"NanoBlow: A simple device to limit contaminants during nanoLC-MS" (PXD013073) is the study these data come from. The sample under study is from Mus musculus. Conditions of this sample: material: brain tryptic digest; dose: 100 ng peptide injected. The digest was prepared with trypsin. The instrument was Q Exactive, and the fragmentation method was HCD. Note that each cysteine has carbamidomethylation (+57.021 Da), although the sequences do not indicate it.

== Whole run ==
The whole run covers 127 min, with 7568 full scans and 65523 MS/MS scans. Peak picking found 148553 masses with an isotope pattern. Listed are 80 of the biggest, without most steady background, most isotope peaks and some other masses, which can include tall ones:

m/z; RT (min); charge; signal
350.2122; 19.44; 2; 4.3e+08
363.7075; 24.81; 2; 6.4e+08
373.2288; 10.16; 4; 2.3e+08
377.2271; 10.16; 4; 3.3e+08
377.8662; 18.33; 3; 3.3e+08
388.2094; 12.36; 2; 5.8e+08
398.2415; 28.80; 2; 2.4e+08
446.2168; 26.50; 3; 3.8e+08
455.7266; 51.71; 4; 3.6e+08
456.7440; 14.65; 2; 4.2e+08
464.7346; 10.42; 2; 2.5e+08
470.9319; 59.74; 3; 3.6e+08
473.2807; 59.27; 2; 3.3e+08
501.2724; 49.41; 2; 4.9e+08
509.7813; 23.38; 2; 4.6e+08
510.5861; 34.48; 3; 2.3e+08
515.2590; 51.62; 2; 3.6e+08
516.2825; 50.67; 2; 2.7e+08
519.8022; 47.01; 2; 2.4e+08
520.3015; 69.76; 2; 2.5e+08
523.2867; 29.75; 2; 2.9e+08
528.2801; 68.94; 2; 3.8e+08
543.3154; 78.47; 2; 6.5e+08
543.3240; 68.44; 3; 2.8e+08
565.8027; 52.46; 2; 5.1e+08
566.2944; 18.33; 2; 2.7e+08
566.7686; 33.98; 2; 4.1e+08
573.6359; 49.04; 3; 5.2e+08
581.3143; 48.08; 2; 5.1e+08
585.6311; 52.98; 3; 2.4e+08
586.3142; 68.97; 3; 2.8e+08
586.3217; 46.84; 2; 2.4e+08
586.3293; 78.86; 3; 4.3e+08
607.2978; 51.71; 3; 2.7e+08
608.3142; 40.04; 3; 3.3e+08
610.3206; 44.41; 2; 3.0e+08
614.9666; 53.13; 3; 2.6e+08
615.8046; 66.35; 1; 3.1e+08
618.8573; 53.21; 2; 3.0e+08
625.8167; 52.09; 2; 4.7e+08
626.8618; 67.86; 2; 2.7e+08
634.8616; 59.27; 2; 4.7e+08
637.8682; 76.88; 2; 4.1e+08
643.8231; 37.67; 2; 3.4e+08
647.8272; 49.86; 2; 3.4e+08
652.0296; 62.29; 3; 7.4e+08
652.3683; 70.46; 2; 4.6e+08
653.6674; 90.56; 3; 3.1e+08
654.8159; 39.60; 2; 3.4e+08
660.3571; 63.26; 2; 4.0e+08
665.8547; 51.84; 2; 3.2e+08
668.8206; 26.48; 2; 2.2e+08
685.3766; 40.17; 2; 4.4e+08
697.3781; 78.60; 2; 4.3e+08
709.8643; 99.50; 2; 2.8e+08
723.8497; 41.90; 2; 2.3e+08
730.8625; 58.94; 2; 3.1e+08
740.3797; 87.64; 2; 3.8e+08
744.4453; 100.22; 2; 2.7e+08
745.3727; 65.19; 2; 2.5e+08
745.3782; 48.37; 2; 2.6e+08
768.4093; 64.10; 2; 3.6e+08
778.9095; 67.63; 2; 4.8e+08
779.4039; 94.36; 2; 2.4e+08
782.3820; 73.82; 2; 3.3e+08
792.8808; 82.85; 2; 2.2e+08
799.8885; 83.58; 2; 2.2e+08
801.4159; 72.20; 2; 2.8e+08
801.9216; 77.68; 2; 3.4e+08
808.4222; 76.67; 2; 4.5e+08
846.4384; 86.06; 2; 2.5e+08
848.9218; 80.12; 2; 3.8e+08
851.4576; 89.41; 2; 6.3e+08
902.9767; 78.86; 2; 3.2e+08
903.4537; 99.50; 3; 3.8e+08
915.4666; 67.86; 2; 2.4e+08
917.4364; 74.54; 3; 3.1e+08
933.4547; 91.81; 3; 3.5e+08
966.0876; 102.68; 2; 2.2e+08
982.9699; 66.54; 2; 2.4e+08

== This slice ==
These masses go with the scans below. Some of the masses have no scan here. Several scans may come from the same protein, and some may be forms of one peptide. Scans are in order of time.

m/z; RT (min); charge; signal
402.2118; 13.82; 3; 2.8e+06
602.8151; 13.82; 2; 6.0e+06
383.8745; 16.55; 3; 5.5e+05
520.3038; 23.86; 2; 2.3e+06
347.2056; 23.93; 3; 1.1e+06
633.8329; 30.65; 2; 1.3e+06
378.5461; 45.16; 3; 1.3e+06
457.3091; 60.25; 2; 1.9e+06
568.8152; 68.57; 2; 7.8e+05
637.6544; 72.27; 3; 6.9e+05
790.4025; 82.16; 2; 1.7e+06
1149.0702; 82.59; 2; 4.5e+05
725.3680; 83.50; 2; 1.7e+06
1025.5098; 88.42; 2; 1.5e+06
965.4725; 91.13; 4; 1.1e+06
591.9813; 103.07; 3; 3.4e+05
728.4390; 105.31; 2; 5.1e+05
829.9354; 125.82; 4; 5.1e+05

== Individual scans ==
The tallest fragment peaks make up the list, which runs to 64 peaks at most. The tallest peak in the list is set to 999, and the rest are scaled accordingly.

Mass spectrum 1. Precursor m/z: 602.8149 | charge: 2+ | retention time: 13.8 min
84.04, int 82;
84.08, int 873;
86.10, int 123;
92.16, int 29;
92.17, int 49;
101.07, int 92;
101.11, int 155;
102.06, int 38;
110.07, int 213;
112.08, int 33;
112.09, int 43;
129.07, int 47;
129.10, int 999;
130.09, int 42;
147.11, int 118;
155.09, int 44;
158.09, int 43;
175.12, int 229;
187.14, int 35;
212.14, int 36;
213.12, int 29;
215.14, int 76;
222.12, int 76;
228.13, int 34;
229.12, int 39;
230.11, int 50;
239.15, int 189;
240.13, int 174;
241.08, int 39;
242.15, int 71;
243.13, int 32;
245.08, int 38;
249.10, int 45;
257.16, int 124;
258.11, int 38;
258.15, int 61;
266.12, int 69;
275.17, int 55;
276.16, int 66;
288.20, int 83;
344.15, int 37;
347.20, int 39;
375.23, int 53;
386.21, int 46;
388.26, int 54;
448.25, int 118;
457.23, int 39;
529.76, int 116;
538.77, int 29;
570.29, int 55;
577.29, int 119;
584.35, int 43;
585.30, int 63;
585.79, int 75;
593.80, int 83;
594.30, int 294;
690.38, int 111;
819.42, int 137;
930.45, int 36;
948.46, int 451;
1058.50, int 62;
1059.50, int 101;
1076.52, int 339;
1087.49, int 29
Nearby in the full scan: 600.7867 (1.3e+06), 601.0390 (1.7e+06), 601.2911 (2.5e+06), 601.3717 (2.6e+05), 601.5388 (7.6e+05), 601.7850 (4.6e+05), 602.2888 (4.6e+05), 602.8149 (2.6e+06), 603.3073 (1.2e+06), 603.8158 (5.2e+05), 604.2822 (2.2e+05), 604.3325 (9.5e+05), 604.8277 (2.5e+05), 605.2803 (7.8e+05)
Fragment ions: y1 +R = 175.12, y3 +AT = 347.20, y4 +T = 448.25, y5 +E = 577.29, y6 +L = 690.38, y7 +E = 819.42, y8 +E = 948.46, y9 +Q = 1076.52, y9²⁺ = 538.77, b2 +KQ = 257.16, b3 +E = 386.21, y1-NH3 = 158.09, y8-H2O = 930.45, y9-H2O = 1058.50, y9-NH3 = 1059.50, y9-H2O²⁺ = 529.76, b2-H2O = 239.15, b2-NH3 = 240.13, a1 = 101.11, p-H2O²⁺ = 593.80, p-NH3²⁺ = 594.30, int(EL-CO) = 215.14, int(QE-CO) = 230.11, int(EL) = 243.13, int(QE) = 258.11, imm E-H2O = 84.04, imm K-NH3 = 84.08, imm L/I = 86.10, imm Q = 101.07, imm E = 102.06, imm R-NH3 = 112.09
Plausible peptides:
  KQEELETATR, 99%
From: Glycerol-3-phosphate dehydrogenase, mitochondrial (Gpd2, Q64521)

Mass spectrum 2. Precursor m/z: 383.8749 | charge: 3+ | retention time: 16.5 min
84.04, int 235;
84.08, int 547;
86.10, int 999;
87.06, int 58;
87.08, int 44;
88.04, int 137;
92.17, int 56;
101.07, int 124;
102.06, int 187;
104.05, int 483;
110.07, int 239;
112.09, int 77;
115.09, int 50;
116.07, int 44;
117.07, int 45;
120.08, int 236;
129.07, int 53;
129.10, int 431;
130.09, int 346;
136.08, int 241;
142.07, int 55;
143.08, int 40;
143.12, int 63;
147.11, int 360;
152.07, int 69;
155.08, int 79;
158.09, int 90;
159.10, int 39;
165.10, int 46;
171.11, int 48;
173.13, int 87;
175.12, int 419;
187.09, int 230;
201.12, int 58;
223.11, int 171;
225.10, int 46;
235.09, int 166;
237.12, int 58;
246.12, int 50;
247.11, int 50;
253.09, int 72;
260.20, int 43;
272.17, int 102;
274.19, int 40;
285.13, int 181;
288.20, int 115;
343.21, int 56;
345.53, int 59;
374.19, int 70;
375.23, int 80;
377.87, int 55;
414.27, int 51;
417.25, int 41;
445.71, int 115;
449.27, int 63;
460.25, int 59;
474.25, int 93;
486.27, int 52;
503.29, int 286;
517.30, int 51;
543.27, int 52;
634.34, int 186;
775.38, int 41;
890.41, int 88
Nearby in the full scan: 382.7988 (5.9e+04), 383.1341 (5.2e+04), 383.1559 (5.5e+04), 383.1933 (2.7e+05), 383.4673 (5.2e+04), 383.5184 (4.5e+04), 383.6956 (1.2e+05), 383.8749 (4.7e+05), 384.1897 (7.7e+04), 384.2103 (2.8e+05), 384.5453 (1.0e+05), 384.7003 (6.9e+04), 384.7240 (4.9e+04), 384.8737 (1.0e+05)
Fragment ions: y1 +K = 147.11, y2 +I = 260.20, y4 +PG = 414.27, y8²⁺ = 449.27, y9³⁺ +H = 345.53, b2 +DH = 253.09, b8 = 890.41, b8²⁺ = 445.71, y1-H2O = 129.10, y1-NH3 = 130.09, a1 = 88.04, a2 = 225.10, p-H2O³⁺ = 377.87, imm E-H2O = 84.04, imm K-NH3 = 84.08, imm L/I = 86.10, imm E = 102.06, imm H = 110.07, imm R-NH3 = 112.09
Plausible peptides:
  DHRPETPGIK, 90%
From: PH and SEC7 domain-containing protein 3 (Psd3, Q2PFD7)

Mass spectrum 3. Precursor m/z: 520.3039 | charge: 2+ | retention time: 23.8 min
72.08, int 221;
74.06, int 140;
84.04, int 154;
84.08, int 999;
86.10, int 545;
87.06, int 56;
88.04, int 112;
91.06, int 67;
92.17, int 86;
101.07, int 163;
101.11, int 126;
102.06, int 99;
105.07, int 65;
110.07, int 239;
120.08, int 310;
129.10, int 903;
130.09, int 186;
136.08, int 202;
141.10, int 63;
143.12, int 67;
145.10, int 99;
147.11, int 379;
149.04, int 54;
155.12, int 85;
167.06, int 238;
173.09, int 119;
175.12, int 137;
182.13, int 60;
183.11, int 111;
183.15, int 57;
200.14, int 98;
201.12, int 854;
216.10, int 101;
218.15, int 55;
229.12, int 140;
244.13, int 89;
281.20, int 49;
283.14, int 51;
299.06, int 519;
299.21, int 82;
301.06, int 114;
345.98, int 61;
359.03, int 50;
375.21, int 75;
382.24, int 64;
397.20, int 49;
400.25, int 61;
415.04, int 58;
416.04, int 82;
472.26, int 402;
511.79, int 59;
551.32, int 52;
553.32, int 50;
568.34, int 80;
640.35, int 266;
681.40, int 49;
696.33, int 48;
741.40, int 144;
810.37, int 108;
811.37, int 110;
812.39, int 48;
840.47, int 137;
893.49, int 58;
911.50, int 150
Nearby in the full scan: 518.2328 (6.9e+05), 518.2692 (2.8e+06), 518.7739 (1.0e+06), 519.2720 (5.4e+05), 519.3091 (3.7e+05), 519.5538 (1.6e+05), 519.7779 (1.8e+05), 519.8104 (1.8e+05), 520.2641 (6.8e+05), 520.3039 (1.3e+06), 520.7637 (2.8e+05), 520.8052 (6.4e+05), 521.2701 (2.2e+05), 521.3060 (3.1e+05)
Fragment ions: y1 +K = 147.11, y3 +PM = 375.21, y4 +P = 472.26, y6 +PA = 640.35, y7 +T = 741.40, y8 +V = 840.47, y9 +A = 911.50, b2 +KA = 200.14, b3 +V = 299.21, b4 +T = 400.25, b6 +PA = 568.34, b9 +PPM = 893.49, y1-H2O = 129.10, y1-NH3 = 130.09, b2-H2O = 182.13, b2-NH3 = 183.11, b3-H2O = 281.20, b4-H2O = 382.24, b6-NH3 = 551.32, a1 = 101.11, p-NH3²⁺ = 511.79, imm V = 72.08, imm T = 74.06, imm K-NH3 = 84.08
Plausible peptides:
  KAVTPAPPMK, 99%
From: NADH dehydrogenase [ubiquinone] 1 alpha subcomplex subunit 7 (Ndufa7, Q9Z1P6)

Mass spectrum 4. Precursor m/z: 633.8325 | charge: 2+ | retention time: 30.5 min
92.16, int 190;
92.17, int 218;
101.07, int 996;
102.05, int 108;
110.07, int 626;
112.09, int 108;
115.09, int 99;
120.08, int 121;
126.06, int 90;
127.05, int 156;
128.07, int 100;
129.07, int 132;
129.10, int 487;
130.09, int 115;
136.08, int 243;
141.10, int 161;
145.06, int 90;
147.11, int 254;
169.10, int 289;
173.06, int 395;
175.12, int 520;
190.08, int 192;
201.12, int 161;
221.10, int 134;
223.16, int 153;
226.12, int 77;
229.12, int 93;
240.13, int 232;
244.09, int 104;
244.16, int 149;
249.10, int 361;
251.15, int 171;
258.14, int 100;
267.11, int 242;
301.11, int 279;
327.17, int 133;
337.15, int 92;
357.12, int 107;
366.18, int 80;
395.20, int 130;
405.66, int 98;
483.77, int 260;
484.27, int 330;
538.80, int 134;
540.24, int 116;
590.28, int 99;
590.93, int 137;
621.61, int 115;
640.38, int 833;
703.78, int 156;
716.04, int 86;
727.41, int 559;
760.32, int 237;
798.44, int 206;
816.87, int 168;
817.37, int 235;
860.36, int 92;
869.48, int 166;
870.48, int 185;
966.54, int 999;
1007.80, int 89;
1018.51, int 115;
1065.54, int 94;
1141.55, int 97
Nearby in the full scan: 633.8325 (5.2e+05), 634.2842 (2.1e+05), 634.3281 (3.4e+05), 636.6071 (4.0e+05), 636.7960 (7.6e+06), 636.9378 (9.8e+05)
Fragment ions: y1 +R = 175.12, y6 = 640.38, y7 +S = 727.41, y8 +A = 798.44, y9 +A = 869.48, y10 +P = 966.54, y10²⁺ = 483.77, b2 +GD = 173.06, b3 +Q = 301.11, b6 +PAA = 540.24, y11-H2O²⁺ = 538.80, a2 = 145.06, int(PAA) = 240.13, int(PAAS) = 327.17, imm Q = 101.07, imm R-NH3 = 112.09
Plausible peptides:
  GDQPAASPGPTLR, 99%
From: SH3 and multiple ankyrin repeat domains protein 3 (Shank3, Q4ACU6)

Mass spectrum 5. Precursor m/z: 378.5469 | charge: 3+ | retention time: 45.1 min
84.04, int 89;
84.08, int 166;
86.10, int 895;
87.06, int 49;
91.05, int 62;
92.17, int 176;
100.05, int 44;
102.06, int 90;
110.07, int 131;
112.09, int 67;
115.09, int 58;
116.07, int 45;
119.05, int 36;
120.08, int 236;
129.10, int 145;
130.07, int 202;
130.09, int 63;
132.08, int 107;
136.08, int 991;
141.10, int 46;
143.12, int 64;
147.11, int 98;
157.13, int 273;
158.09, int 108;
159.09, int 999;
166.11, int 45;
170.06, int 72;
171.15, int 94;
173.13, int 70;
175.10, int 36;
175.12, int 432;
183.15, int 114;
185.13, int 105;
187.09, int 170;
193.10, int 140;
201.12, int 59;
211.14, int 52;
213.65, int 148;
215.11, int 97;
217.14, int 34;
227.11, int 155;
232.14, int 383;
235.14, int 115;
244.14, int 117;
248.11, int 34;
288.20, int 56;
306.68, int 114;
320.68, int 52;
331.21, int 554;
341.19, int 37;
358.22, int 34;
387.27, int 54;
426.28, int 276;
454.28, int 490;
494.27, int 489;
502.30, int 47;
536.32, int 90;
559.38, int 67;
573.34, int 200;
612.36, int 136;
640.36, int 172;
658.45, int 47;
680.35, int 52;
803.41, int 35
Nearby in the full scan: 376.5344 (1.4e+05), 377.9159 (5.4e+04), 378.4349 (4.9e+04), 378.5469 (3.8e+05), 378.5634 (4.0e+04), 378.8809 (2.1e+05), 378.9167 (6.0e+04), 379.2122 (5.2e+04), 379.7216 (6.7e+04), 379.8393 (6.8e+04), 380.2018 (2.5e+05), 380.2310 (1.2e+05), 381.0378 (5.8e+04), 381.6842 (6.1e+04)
Fragment ions: y1 +R = 175.12, y2 +G = 232.14, y3 +V = 331.21, y3²⁺ = 166.11, y4 +Y = 494.27, y5 +W = 680.35, b2 +SR = 244.14, b3 +P = 341.19, b4 +I = 454.28, b5 +W = 640.36, b5²⁺ = 320.68, b6 +Y = 803.41, y1-NH3 = 158.09, y2-NH3 = 215.11, b2-NH3 = 227.11, a4 = 426.28, a5 = 612.36, int(PI-CO) = 183.15, int(PI) = 211.14, imm L/I = 86.10, imm R-NH3 = 112.09, imm Y = 136.08, imm W = 159.09
Plausible peptides:
  SRPIWYVGR, 99%
From: 2-oxoglutarate dehydrogenase-like, mitochondrial (Ogdhl, B2RXT3)

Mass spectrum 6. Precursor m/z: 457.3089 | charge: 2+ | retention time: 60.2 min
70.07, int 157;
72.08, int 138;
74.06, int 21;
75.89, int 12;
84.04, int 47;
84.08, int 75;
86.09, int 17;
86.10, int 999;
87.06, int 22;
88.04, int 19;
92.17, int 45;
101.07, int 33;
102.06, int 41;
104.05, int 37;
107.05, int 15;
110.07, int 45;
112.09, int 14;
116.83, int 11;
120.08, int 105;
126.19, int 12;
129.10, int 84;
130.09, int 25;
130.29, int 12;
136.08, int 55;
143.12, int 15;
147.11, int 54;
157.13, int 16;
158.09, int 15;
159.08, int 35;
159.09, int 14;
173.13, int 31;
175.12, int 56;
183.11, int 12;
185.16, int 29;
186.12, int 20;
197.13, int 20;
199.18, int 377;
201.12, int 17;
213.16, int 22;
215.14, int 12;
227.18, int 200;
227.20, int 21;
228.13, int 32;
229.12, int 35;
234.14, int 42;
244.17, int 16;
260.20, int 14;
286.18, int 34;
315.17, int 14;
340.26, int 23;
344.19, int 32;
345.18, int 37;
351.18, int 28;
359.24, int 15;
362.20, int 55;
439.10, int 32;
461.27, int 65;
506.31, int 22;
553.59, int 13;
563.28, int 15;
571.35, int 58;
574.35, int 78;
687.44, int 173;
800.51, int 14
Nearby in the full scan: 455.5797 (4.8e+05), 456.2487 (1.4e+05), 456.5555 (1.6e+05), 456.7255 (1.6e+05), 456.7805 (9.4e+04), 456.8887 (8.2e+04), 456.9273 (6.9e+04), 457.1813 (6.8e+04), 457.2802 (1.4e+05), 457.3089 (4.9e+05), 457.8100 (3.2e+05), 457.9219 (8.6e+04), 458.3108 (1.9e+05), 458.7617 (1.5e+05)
Fragment ions: y1 +K = 147.11, y2 +S = 234.14, y3 +Q = 362.20, y4 +V = 461.27, y5 +L = 574.35, y6 +L = 687.44, y7 +L = 800.51, b2 +LL = 227.18, b3 +L = 340.26, y1-H2O = 129.10, y1-NH3 = 130.09, y3-H2O = 344.19, y3-NH3 = 345.18, a2 = 199.18, int(LV-CO) = 185.16, int(LV) = 213.16, int(VQ) = 228.13, int(VQS) = 315.17, imm V = 72.08, imm Q-NH3 = 84.04, imm K-NH3 = 84.08, imm L/I = 86.10, imm Q = 101.07
Plausible peptides:
  LLLLVQSK, 99%
From: Nucleolar protein 3 (Nol3, Q9D1X0)

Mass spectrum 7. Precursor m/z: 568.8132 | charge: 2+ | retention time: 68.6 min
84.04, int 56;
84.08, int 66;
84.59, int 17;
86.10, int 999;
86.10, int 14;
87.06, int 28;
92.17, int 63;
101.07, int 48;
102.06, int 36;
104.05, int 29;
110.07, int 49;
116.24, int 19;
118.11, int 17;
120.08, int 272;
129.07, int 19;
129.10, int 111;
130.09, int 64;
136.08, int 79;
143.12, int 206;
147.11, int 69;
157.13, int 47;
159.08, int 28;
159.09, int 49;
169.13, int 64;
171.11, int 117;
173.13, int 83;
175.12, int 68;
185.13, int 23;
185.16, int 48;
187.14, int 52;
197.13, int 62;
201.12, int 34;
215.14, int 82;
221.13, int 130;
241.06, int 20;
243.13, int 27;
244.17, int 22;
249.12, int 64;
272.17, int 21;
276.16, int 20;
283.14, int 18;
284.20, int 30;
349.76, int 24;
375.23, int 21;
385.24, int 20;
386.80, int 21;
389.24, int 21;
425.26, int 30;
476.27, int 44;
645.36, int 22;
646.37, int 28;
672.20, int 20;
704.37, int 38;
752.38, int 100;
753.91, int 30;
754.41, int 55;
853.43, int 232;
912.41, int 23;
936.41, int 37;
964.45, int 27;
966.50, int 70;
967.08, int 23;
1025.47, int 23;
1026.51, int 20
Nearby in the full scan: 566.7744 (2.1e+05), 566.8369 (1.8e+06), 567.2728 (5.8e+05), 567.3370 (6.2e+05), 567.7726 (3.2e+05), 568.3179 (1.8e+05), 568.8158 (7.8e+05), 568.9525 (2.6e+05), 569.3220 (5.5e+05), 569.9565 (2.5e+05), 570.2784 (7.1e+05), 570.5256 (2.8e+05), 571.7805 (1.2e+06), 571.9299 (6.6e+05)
Fragment ions: y1 +K = 147.11, y2 +E = 276.16, y3 +L = 389.24, y4 +S = 476.27, y6 +FE = 752.38, y7 +T = 853.43, y8 +I = 966.50, b2 +GL = 171.11, b3 +I = 284.20, b4 +T = 385.24, y1-H2O = 129.10, y1-NH3 = 130.09, a2 = 143.12, int(SL-CO) = 173.13, int(IT-CO) = 187.14, int(IT-H2O) = 197.13, int(SL) = 201.12, int(IT) = 215.14, int(TF-CO) = 221.13, int(LE) = 243.13, int(TF) = 249.12, imm E-H2O = 84.04, imm K-NH3 = 84.08, imm L/I = 86.10, imm E = 102.06, imm F = 120.08
Plausible peptides:
  GLITFESLEK, 99%
From: Plasminogen receptor (KT) (Plgrkt, Q9D3P8)

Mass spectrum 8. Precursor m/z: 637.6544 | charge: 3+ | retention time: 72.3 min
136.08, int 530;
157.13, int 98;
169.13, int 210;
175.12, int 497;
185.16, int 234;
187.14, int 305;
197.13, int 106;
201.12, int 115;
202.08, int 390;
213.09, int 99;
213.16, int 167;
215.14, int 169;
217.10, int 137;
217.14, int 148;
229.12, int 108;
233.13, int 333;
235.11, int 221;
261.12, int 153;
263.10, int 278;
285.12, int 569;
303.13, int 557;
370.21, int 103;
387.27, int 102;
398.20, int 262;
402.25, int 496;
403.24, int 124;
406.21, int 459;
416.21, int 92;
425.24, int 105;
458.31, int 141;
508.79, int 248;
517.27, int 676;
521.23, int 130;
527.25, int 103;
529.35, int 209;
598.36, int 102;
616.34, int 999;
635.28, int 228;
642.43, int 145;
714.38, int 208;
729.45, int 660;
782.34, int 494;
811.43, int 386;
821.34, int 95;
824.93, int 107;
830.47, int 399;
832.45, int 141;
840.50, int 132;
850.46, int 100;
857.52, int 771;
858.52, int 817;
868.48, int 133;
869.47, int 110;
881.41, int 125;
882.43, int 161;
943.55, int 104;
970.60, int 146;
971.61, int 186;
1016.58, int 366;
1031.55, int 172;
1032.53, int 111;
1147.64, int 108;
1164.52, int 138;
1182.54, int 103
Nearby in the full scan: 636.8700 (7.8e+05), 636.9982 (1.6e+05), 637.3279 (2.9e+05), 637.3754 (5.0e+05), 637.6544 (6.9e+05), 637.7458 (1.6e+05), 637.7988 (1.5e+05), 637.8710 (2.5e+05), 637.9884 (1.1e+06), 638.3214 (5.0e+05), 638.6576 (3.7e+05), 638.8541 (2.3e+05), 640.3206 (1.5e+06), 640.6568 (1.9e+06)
Fragment ions: y1 +R = 175.12, y3 +VQ = 402.25, y4 +D = 517.27, y5 +V = 616.34, y7 +TI = 830.47, y8 +I = 943.55, y10 +GF = 1147.64, y14²⁺ = 824.93, b2 +FD = 263.10, b7 = 821.34, b10-H2O = 1164.52, a2 = 235.11
Plausible peptides:
  FDEDEKGFITIVDVQR, 99%
From: Glycerol-3-phosphate dehydrogenase, mitochondrial (Gpd2, Q64521)

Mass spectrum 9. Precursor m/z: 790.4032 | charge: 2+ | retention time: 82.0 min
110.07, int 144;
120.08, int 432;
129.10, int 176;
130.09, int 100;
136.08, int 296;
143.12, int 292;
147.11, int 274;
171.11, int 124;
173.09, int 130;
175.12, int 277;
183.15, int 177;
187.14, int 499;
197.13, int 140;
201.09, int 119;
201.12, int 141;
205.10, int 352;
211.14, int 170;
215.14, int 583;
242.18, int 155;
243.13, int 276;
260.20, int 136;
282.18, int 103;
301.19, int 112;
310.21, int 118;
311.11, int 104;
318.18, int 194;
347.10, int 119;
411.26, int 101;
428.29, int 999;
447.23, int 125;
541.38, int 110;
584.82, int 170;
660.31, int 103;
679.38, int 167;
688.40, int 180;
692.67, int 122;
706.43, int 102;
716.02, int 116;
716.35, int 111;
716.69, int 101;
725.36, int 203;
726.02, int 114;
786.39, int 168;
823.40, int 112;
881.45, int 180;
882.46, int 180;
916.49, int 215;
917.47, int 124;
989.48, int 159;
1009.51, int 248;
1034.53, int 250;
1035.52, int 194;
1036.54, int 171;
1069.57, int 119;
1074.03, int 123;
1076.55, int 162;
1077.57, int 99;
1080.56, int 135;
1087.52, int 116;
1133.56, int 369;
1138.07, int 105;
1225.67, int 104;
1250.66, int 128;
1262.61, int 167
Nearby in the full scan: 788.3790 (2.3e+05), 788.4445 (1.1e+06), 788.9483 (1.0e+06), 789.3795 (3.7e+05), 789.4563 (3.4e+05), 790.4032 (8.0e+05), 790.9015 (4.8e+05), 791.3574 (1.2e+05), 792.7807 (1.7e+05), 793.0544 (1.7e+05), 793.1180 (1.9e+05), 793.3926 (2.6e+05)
Fragment ions: y1 +K = 147.11, y2 +L = 260.20, y4 +PA = 428.29, y5 +I = 541.38, y6 +M[+15.9949] = 688.40, y9 +CEV = 1076.55, y10 +G = 1133.56, y11 +E = 1262.61, b2 +FG = 205.10, b3 +L = 318.18, b4 +E = 447.23, y1-H2O = 129.10, y1-NH3 = 130.09, y2-H2O = 242.18, y4-NH3 = 411.26, y10-CH4SO = 1069.57, int(IPA) = 282.18, int(EGC) = 347.10, imm F = 120.08
Plausible peptides:
  FGLEGCEVM[+15.9949]IPALK, 99%
From: 2-oxoglutarate dehydrogenase-like, mitochondrial (Ogdhl, B2RXT3)

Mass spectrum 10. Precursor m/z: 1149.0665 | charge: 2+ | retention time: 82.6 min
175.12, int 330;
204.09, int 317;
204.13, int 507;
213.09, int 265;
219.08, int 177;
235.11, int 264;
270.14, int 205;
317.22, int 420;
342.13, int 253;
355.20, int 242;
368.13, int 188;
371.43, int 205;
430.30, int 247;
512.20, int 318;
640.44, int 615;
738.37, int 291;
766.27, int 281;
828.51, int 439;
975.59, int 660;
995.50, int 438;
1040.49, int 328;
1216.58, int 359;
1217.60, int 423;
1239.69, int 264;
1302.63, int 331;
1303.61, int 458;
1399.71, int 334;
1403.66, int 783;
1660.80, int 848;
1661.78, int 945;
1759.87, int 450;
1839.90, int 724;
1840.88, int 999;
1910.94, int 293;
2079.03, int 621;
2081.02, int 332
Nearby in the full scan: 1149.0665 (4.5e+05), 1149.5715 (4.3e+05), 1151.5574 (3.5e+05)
Fragment ions: no assignments
Plausible peptides: no confident match

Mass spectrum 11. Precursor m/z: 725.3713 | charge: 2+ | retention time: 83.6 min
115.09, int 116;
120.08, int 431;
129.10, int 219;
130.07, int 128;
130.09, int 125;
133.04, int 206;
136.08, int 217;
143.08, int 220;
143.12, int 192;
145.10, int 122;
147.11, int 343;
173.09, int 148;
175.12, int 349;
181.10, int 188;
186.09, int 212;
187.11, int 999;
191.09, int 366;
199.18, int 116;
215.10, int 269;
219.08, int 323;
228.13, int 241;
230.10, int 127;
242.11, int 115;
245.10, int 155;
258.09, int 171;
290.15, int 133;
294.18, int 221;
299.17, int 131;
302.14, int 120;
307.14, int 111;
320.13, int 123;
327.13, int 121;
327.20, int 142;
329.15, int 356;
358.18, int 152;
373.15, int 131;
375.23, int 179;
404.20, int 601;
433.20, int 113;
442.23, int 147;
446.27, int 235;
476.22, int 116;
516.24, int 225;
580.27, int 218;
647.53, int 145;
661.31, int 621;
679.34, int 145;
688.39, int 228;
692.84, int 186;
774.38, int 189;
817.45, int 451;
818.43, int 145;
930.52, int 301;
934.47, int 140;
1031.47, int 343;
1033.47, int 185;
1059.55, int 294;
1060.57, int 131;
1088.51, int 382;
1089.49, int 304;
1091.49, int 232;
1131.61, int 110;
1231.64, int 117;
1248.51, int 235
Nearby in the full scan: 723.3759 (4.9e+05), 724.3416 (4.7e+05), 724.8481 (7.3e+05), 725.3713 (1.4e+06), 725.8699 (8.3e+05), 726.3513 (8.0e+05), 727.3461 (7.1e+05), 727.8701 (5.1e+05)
Fragment ions: y1 +R = 175.12, y3 +SI = 375.23, y4 +A = 446.27, y6 +EL = 688.39, y7 +E = 817.45, y8 +L = 930.52, y9 +E = 1059.55, y11 +TA = 1231.64, b2 +SM = 219.08, b3 +T = 320.13, b4-H2O = 373.15, a2 = 191.09
Plausible peptides:
  SMTAELEELASIR, 99%
From: SH3 and multiple ankyrin repeat domains protein 3 (Shank3, Q4ACU6)

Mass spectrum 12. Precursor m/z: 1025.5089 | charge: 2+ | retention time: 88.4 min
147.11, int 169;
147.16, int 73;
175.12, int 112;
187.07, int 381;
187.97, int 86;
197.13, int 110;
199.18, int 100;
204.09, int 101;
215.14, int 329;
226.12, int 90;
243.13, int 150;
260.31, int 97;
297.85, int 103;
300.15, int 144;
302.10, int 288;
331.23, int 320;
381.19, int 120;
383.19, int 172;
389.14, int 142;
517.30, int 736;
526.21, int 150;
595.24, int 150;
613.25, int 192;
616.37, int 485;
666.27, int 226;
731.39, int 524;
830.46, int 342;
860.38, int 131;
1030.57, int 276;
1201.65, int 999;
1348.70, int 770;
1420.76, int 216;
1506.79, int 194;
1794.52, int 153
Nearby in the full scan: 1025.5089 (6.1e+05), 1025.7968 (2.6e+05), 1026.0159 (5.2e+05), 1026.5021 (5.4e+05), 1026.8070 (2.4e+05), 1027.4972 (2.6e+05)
Fragment ions: y1 +K = 147.11, y3 +AL = 331.23, y5 +GE = 517.30, y6 +V = 616.37, y7 +D = 731.39, y8 +V = 830.46, y10 +SL = 1030.57, y12 +GN = 1201.65, y13 +F = 1348.70, y15 +SA = 1506.79, b2 +EL = 243.13, b3 +G = 300.15, b5-H2O = 526.21, b6-H2O = 613.25, a2 = 215.14, int(GE) = 187.07, int(GED) = 302.10
Plausible peptides:
  ELGEDSAFGNSLVDVGEALK, 99%
From: Endophilin-A3 (Sh3gl3, Q62421)

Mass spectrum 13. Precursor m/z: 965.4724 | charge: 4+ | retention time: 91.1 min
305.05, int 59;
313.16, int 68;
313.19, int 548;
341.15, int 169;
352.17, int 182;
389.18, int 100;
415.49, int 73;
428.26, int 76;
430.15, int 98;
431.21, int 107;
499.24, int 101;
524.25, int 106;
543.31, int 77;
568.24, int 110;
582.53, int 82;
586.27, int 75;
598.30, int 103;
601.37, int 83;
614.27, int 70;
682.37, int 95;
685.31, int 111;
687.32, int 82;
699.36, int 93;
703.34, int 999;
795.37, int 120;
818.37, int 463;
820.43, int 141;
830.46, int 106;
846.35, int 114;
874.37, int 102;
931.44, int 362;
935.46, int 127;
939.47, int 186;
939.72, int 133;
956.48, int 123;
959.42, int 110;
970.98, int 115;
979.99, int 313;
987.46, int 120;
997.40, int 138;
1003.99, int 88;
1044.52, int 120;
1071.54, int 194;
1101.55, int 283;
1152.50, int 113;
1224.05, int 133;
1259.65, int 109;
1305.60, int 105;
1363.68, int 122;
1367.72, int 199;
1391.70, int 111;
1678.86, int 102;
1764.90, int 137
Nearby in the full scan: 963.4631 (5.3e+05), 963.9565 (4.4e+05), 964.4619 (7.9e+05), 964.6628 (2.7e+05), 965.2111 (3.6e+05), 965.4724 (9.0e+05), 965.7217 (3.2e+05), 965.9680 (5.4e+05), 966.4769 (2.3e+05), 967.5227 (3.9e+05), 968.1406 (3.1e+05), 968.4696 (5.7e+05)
Fragment ions: y7 = 703.34, y7²⁺ = 352.17, y8 +D = 818.37, y9 +L = 931.44, y10 +L = 1044.52, y11 +G = 1101.55, b3 +NVV = 313.19, int(PEN) = 341.15, int(PICQ) = 499.24, int(PGYYS) = 568.24
Plausible peptides:
  NVVPICQPSAGVHIVM[+15.9949]PGYYSPENMGLLDPATSDGR as its M+1 isotope, 20%
  NVVPICQPSAGVHIVMPGYYSPENM[+15.9949]GLLDPATSDGR as its M+1 isotope, 20%
  NVVPICQPSAGVHIVMP[+15.9949]GYYSPENMGLLDPATSDGR as its M+1 isotope, 5%
  other, 55%
From: Glycerol-3-phosphate dehydrogenase, mitochondrial (Gpd2, Q64521), if the peptide is right

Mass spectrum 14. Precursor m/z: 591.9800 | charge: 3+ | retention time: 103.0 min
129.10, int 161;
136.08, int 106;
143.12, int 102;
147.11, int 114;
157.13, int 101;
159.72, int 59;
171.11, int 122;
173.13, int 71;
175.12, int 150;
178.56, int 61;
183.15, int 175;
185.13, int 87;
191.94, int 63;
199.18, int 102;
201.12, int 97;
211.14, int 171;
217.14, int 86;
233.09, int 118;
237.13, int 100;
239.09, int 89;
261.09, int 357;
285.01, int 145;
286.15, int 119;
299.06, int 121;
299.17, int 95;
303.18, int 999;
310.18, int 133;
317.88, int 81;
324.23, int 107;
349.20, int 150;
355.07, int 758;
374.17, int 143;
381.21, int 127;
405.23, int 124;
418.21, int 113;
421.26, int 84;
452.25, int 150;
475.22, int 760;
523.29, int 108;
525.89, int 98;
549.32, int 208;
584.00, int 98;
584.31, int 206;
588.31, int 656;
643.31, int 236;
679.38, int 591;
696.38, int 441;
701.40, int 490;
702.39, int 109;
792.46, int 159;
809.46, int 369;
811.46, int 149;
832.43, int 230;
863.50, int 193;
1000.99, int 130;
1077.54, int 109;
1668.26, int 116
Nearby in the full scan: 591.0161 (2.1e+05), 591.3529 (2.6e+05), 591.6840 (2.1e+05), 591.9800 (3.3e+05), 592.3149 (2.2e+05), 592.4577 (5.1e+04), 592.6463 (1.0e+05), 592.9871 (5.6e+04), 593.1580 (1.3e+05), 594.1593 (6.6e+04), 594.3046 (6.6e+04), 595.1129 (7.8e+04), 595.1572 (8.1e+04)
Fragment ions: y1 +R = 175.12, y2 +Q = 303.18, y3 +D = 418.21, y4 +G = 475.22, y5 +I = 588.31, y6 +L = 701.40, y7 +M = 832.43, y10 +SSA = 1077.54, b2 +ME = 261.09, b3 +L = 374.17, b5 +PI = 584.31, y2-NH3 = 286.15, b6-H2O = 679.38, a2 = 233.09, int(IG-CO) = 143.12, int(IG) = 171.11, int(IS-CO) = 173.13, int(LP-CO) = 183.15, int(IS) = 201.12, int(LP) = 211.14, int(LPI) = 324.23
Plausible peptides:
  MELPIISSAMLIGDQR, 99%
From: Long-chain-fatty-acid--CoA ligase ACSBG1 (Acsbg1, Q99PU5)
Another precursor seems to contribute: VHIAGAFIVALGVAAAYK, charge 3, m/z 591.02; its peaks: y1 = 147.11, b2 = 237.13, y2 = 310.18, y3 = 381.21, b4 = 421.26, y4 = 452.25, y5 = 523.29, b6 = 549.32, b7 = 696.38, y8 = 792.46, b8 = 809.46, y9 = 863.50

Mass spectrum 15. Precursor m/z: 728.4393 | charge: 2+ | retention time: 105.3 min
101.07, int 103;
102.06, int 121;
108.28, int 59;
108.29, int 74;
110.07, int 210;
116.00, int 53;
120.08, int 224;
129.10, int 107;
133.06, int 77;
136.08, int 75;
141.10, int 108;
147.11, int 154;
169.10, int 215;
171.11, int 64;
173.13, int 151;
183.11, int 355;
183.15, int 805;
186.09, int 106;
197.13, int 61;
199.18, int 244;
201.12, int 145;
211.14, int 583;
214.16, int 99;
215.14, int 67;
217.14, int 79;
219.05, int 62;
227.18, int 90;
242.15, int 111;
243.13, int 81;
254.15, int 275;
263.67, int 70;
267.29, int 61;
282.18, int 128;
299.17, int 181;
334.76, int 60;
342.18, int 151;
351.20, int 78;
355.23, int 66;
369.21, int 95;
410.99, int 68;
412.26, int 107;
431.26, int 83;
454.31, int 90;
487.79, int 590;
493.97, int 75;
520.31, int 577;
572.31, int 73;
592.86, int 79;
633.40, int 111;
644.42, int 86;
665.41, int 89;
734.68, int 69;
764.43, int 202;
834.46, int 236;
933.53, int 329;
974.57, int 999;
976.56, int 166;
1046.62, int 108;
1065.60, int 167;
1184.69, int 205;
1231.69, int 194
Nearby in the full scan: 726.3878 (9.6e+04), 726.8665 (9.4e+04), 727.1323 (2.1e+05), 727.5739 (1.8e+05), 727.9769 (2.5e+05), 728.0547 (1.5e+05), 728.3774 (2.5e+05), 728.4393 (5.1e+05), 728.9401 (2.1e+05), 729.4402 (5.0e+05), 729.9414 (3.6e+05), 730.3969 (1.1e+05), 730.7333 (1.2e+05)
Fragment ions: y1 +K = 147.11, y4 +PLY = 520.31, y5 +L = 633.40, y6 +M = 764.43, y8 +PI = 974.57, y8²⁺ = 487.79, y10²⁺ +PL = 592.86, b2 +LS = 201.12, b4 +AP = 369.21, y1-H2O = 129.10, b2-H2O = 183.11, b3-H2O = 254.15, b4-H2O = 351.20, a2 = 173.13, int(APL) = 282.18, int(PIM) = 342.18, int(PLPIML) = 665.41, imm Y = 136.08
Plausible peptides:
  LSAPLPIMLPLYK, 99%
From: Glycerol-3-phosphate dehydrogenase, mitochondrial (Gpd2, Q64521)

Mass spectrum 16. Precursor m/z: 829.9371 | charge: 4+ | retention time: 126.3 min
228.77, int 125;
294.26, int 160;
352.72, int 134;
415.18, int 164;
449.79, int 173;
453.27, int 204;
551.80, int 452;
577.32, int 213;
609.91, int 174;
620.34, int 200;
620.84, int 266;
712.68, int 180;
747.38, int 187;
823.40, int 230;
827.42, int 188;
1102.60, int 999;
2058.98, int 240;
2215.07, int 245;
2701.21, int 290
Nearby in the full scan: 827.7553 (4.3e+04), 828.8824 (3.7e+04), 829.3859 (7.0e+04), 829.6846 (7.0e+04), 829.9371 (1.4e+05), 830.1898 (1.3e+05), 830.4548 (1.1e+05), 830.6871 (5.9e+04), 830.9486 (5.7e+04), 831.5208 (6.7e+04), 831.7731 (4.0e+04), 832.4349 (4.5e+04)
Fragment ions: y5 = 577.32, y10 = 1102.60, y10²⁺ = 551.80, b16²⁺ = 827.42, int(LDAD) = 415.18
Plausible peptides:
  GHHVAQ[+0.9840]LDPLGILDADLDSFVPSDLITTIDK, 25%
  GHHVAQLDPLGILDADLDSFVPSDLITTIDK as its M+1 isotope, 25%
  other, 50%
From: 2-oxoglutarate dehydrogenase-like, mitochondrial (Ogdhl, B2RXT3), if the peptide is right

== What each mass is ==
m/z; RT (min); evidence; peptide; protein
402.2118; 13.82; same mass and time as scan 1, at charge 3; KQEELETATR; Gpd2
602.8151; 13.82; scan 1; KQEELETATR; Gpd2
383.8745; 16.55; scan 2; DHRPETPGIK; Psd3
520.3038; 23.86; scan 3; KAVTPAPPMK; Ndufa7
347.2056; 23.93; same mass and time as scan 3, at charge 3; KAVTPAPPMK; Ndufa7
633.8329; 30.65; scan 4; GDQPAASPGPTLR; Shank3
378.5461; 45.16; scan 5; SRPIWYVGR; Ogdhl
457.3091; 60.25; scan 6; LLLLVQSK; Nol3
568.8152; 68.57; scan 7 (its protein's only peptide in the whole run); GLITFESLEK; Plgrkt (rests on one peptide)
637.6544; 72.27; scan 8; FDEDEKGFITIVDVQR; Gpd2
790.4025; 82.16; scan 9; FGLEGCEVM[+15.9949]IPALK; Ogdhl
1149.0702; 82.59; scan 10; unknown; -
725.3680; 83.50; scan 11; SMTAELEELASIR; Shank3
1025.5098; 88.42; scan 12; ELGEDSAFGNSLVDVGEALK; Sh3gl3
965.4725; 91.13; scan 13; NVVPICQPSAGVHIVM[+15.9949]PGYYSPENMGLLDPATSDGR as its M+1 isotope (only a guess); Gpd2, if the peptide is right
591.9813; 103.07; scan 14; MELPIISSAMLIGDQR; Acsbg1
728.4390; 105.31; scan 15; LSAPLPIMLPLYK; Gpd2
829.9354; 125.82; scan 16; GHHVAQ[+0.9840]LDPLGILDADLDSFVPSDLITTIDK (only a guess); Ogdhl, if the peptide is right

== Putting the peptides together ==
- Scans 1, 8 and 15: 3 peptides of Glycerol-3-phosphate dehydrogenase, mitochondrial (Gpd2, Q64521). These scans cover residues 154-166, 588-597 and 635-650 of its 727 residues. Scan 13 may belong here too.
- Scans 4 and 11: 2 peptides of SH3 and multiple ankyrin repeat domains protein 3 (Shank3, Q4ACU6). These scans cover residues 381-393 and 694-706 of its 1730 residues.
- Scans 5 and 9: 2 peptides of 2-oxoglutarate dehydrogenase-like, mitochondrial (Ogdhl, B2RXT3). These scans cover residues 265-278 and 966-974 of its 1010 residues. Scan 16 may belong here too.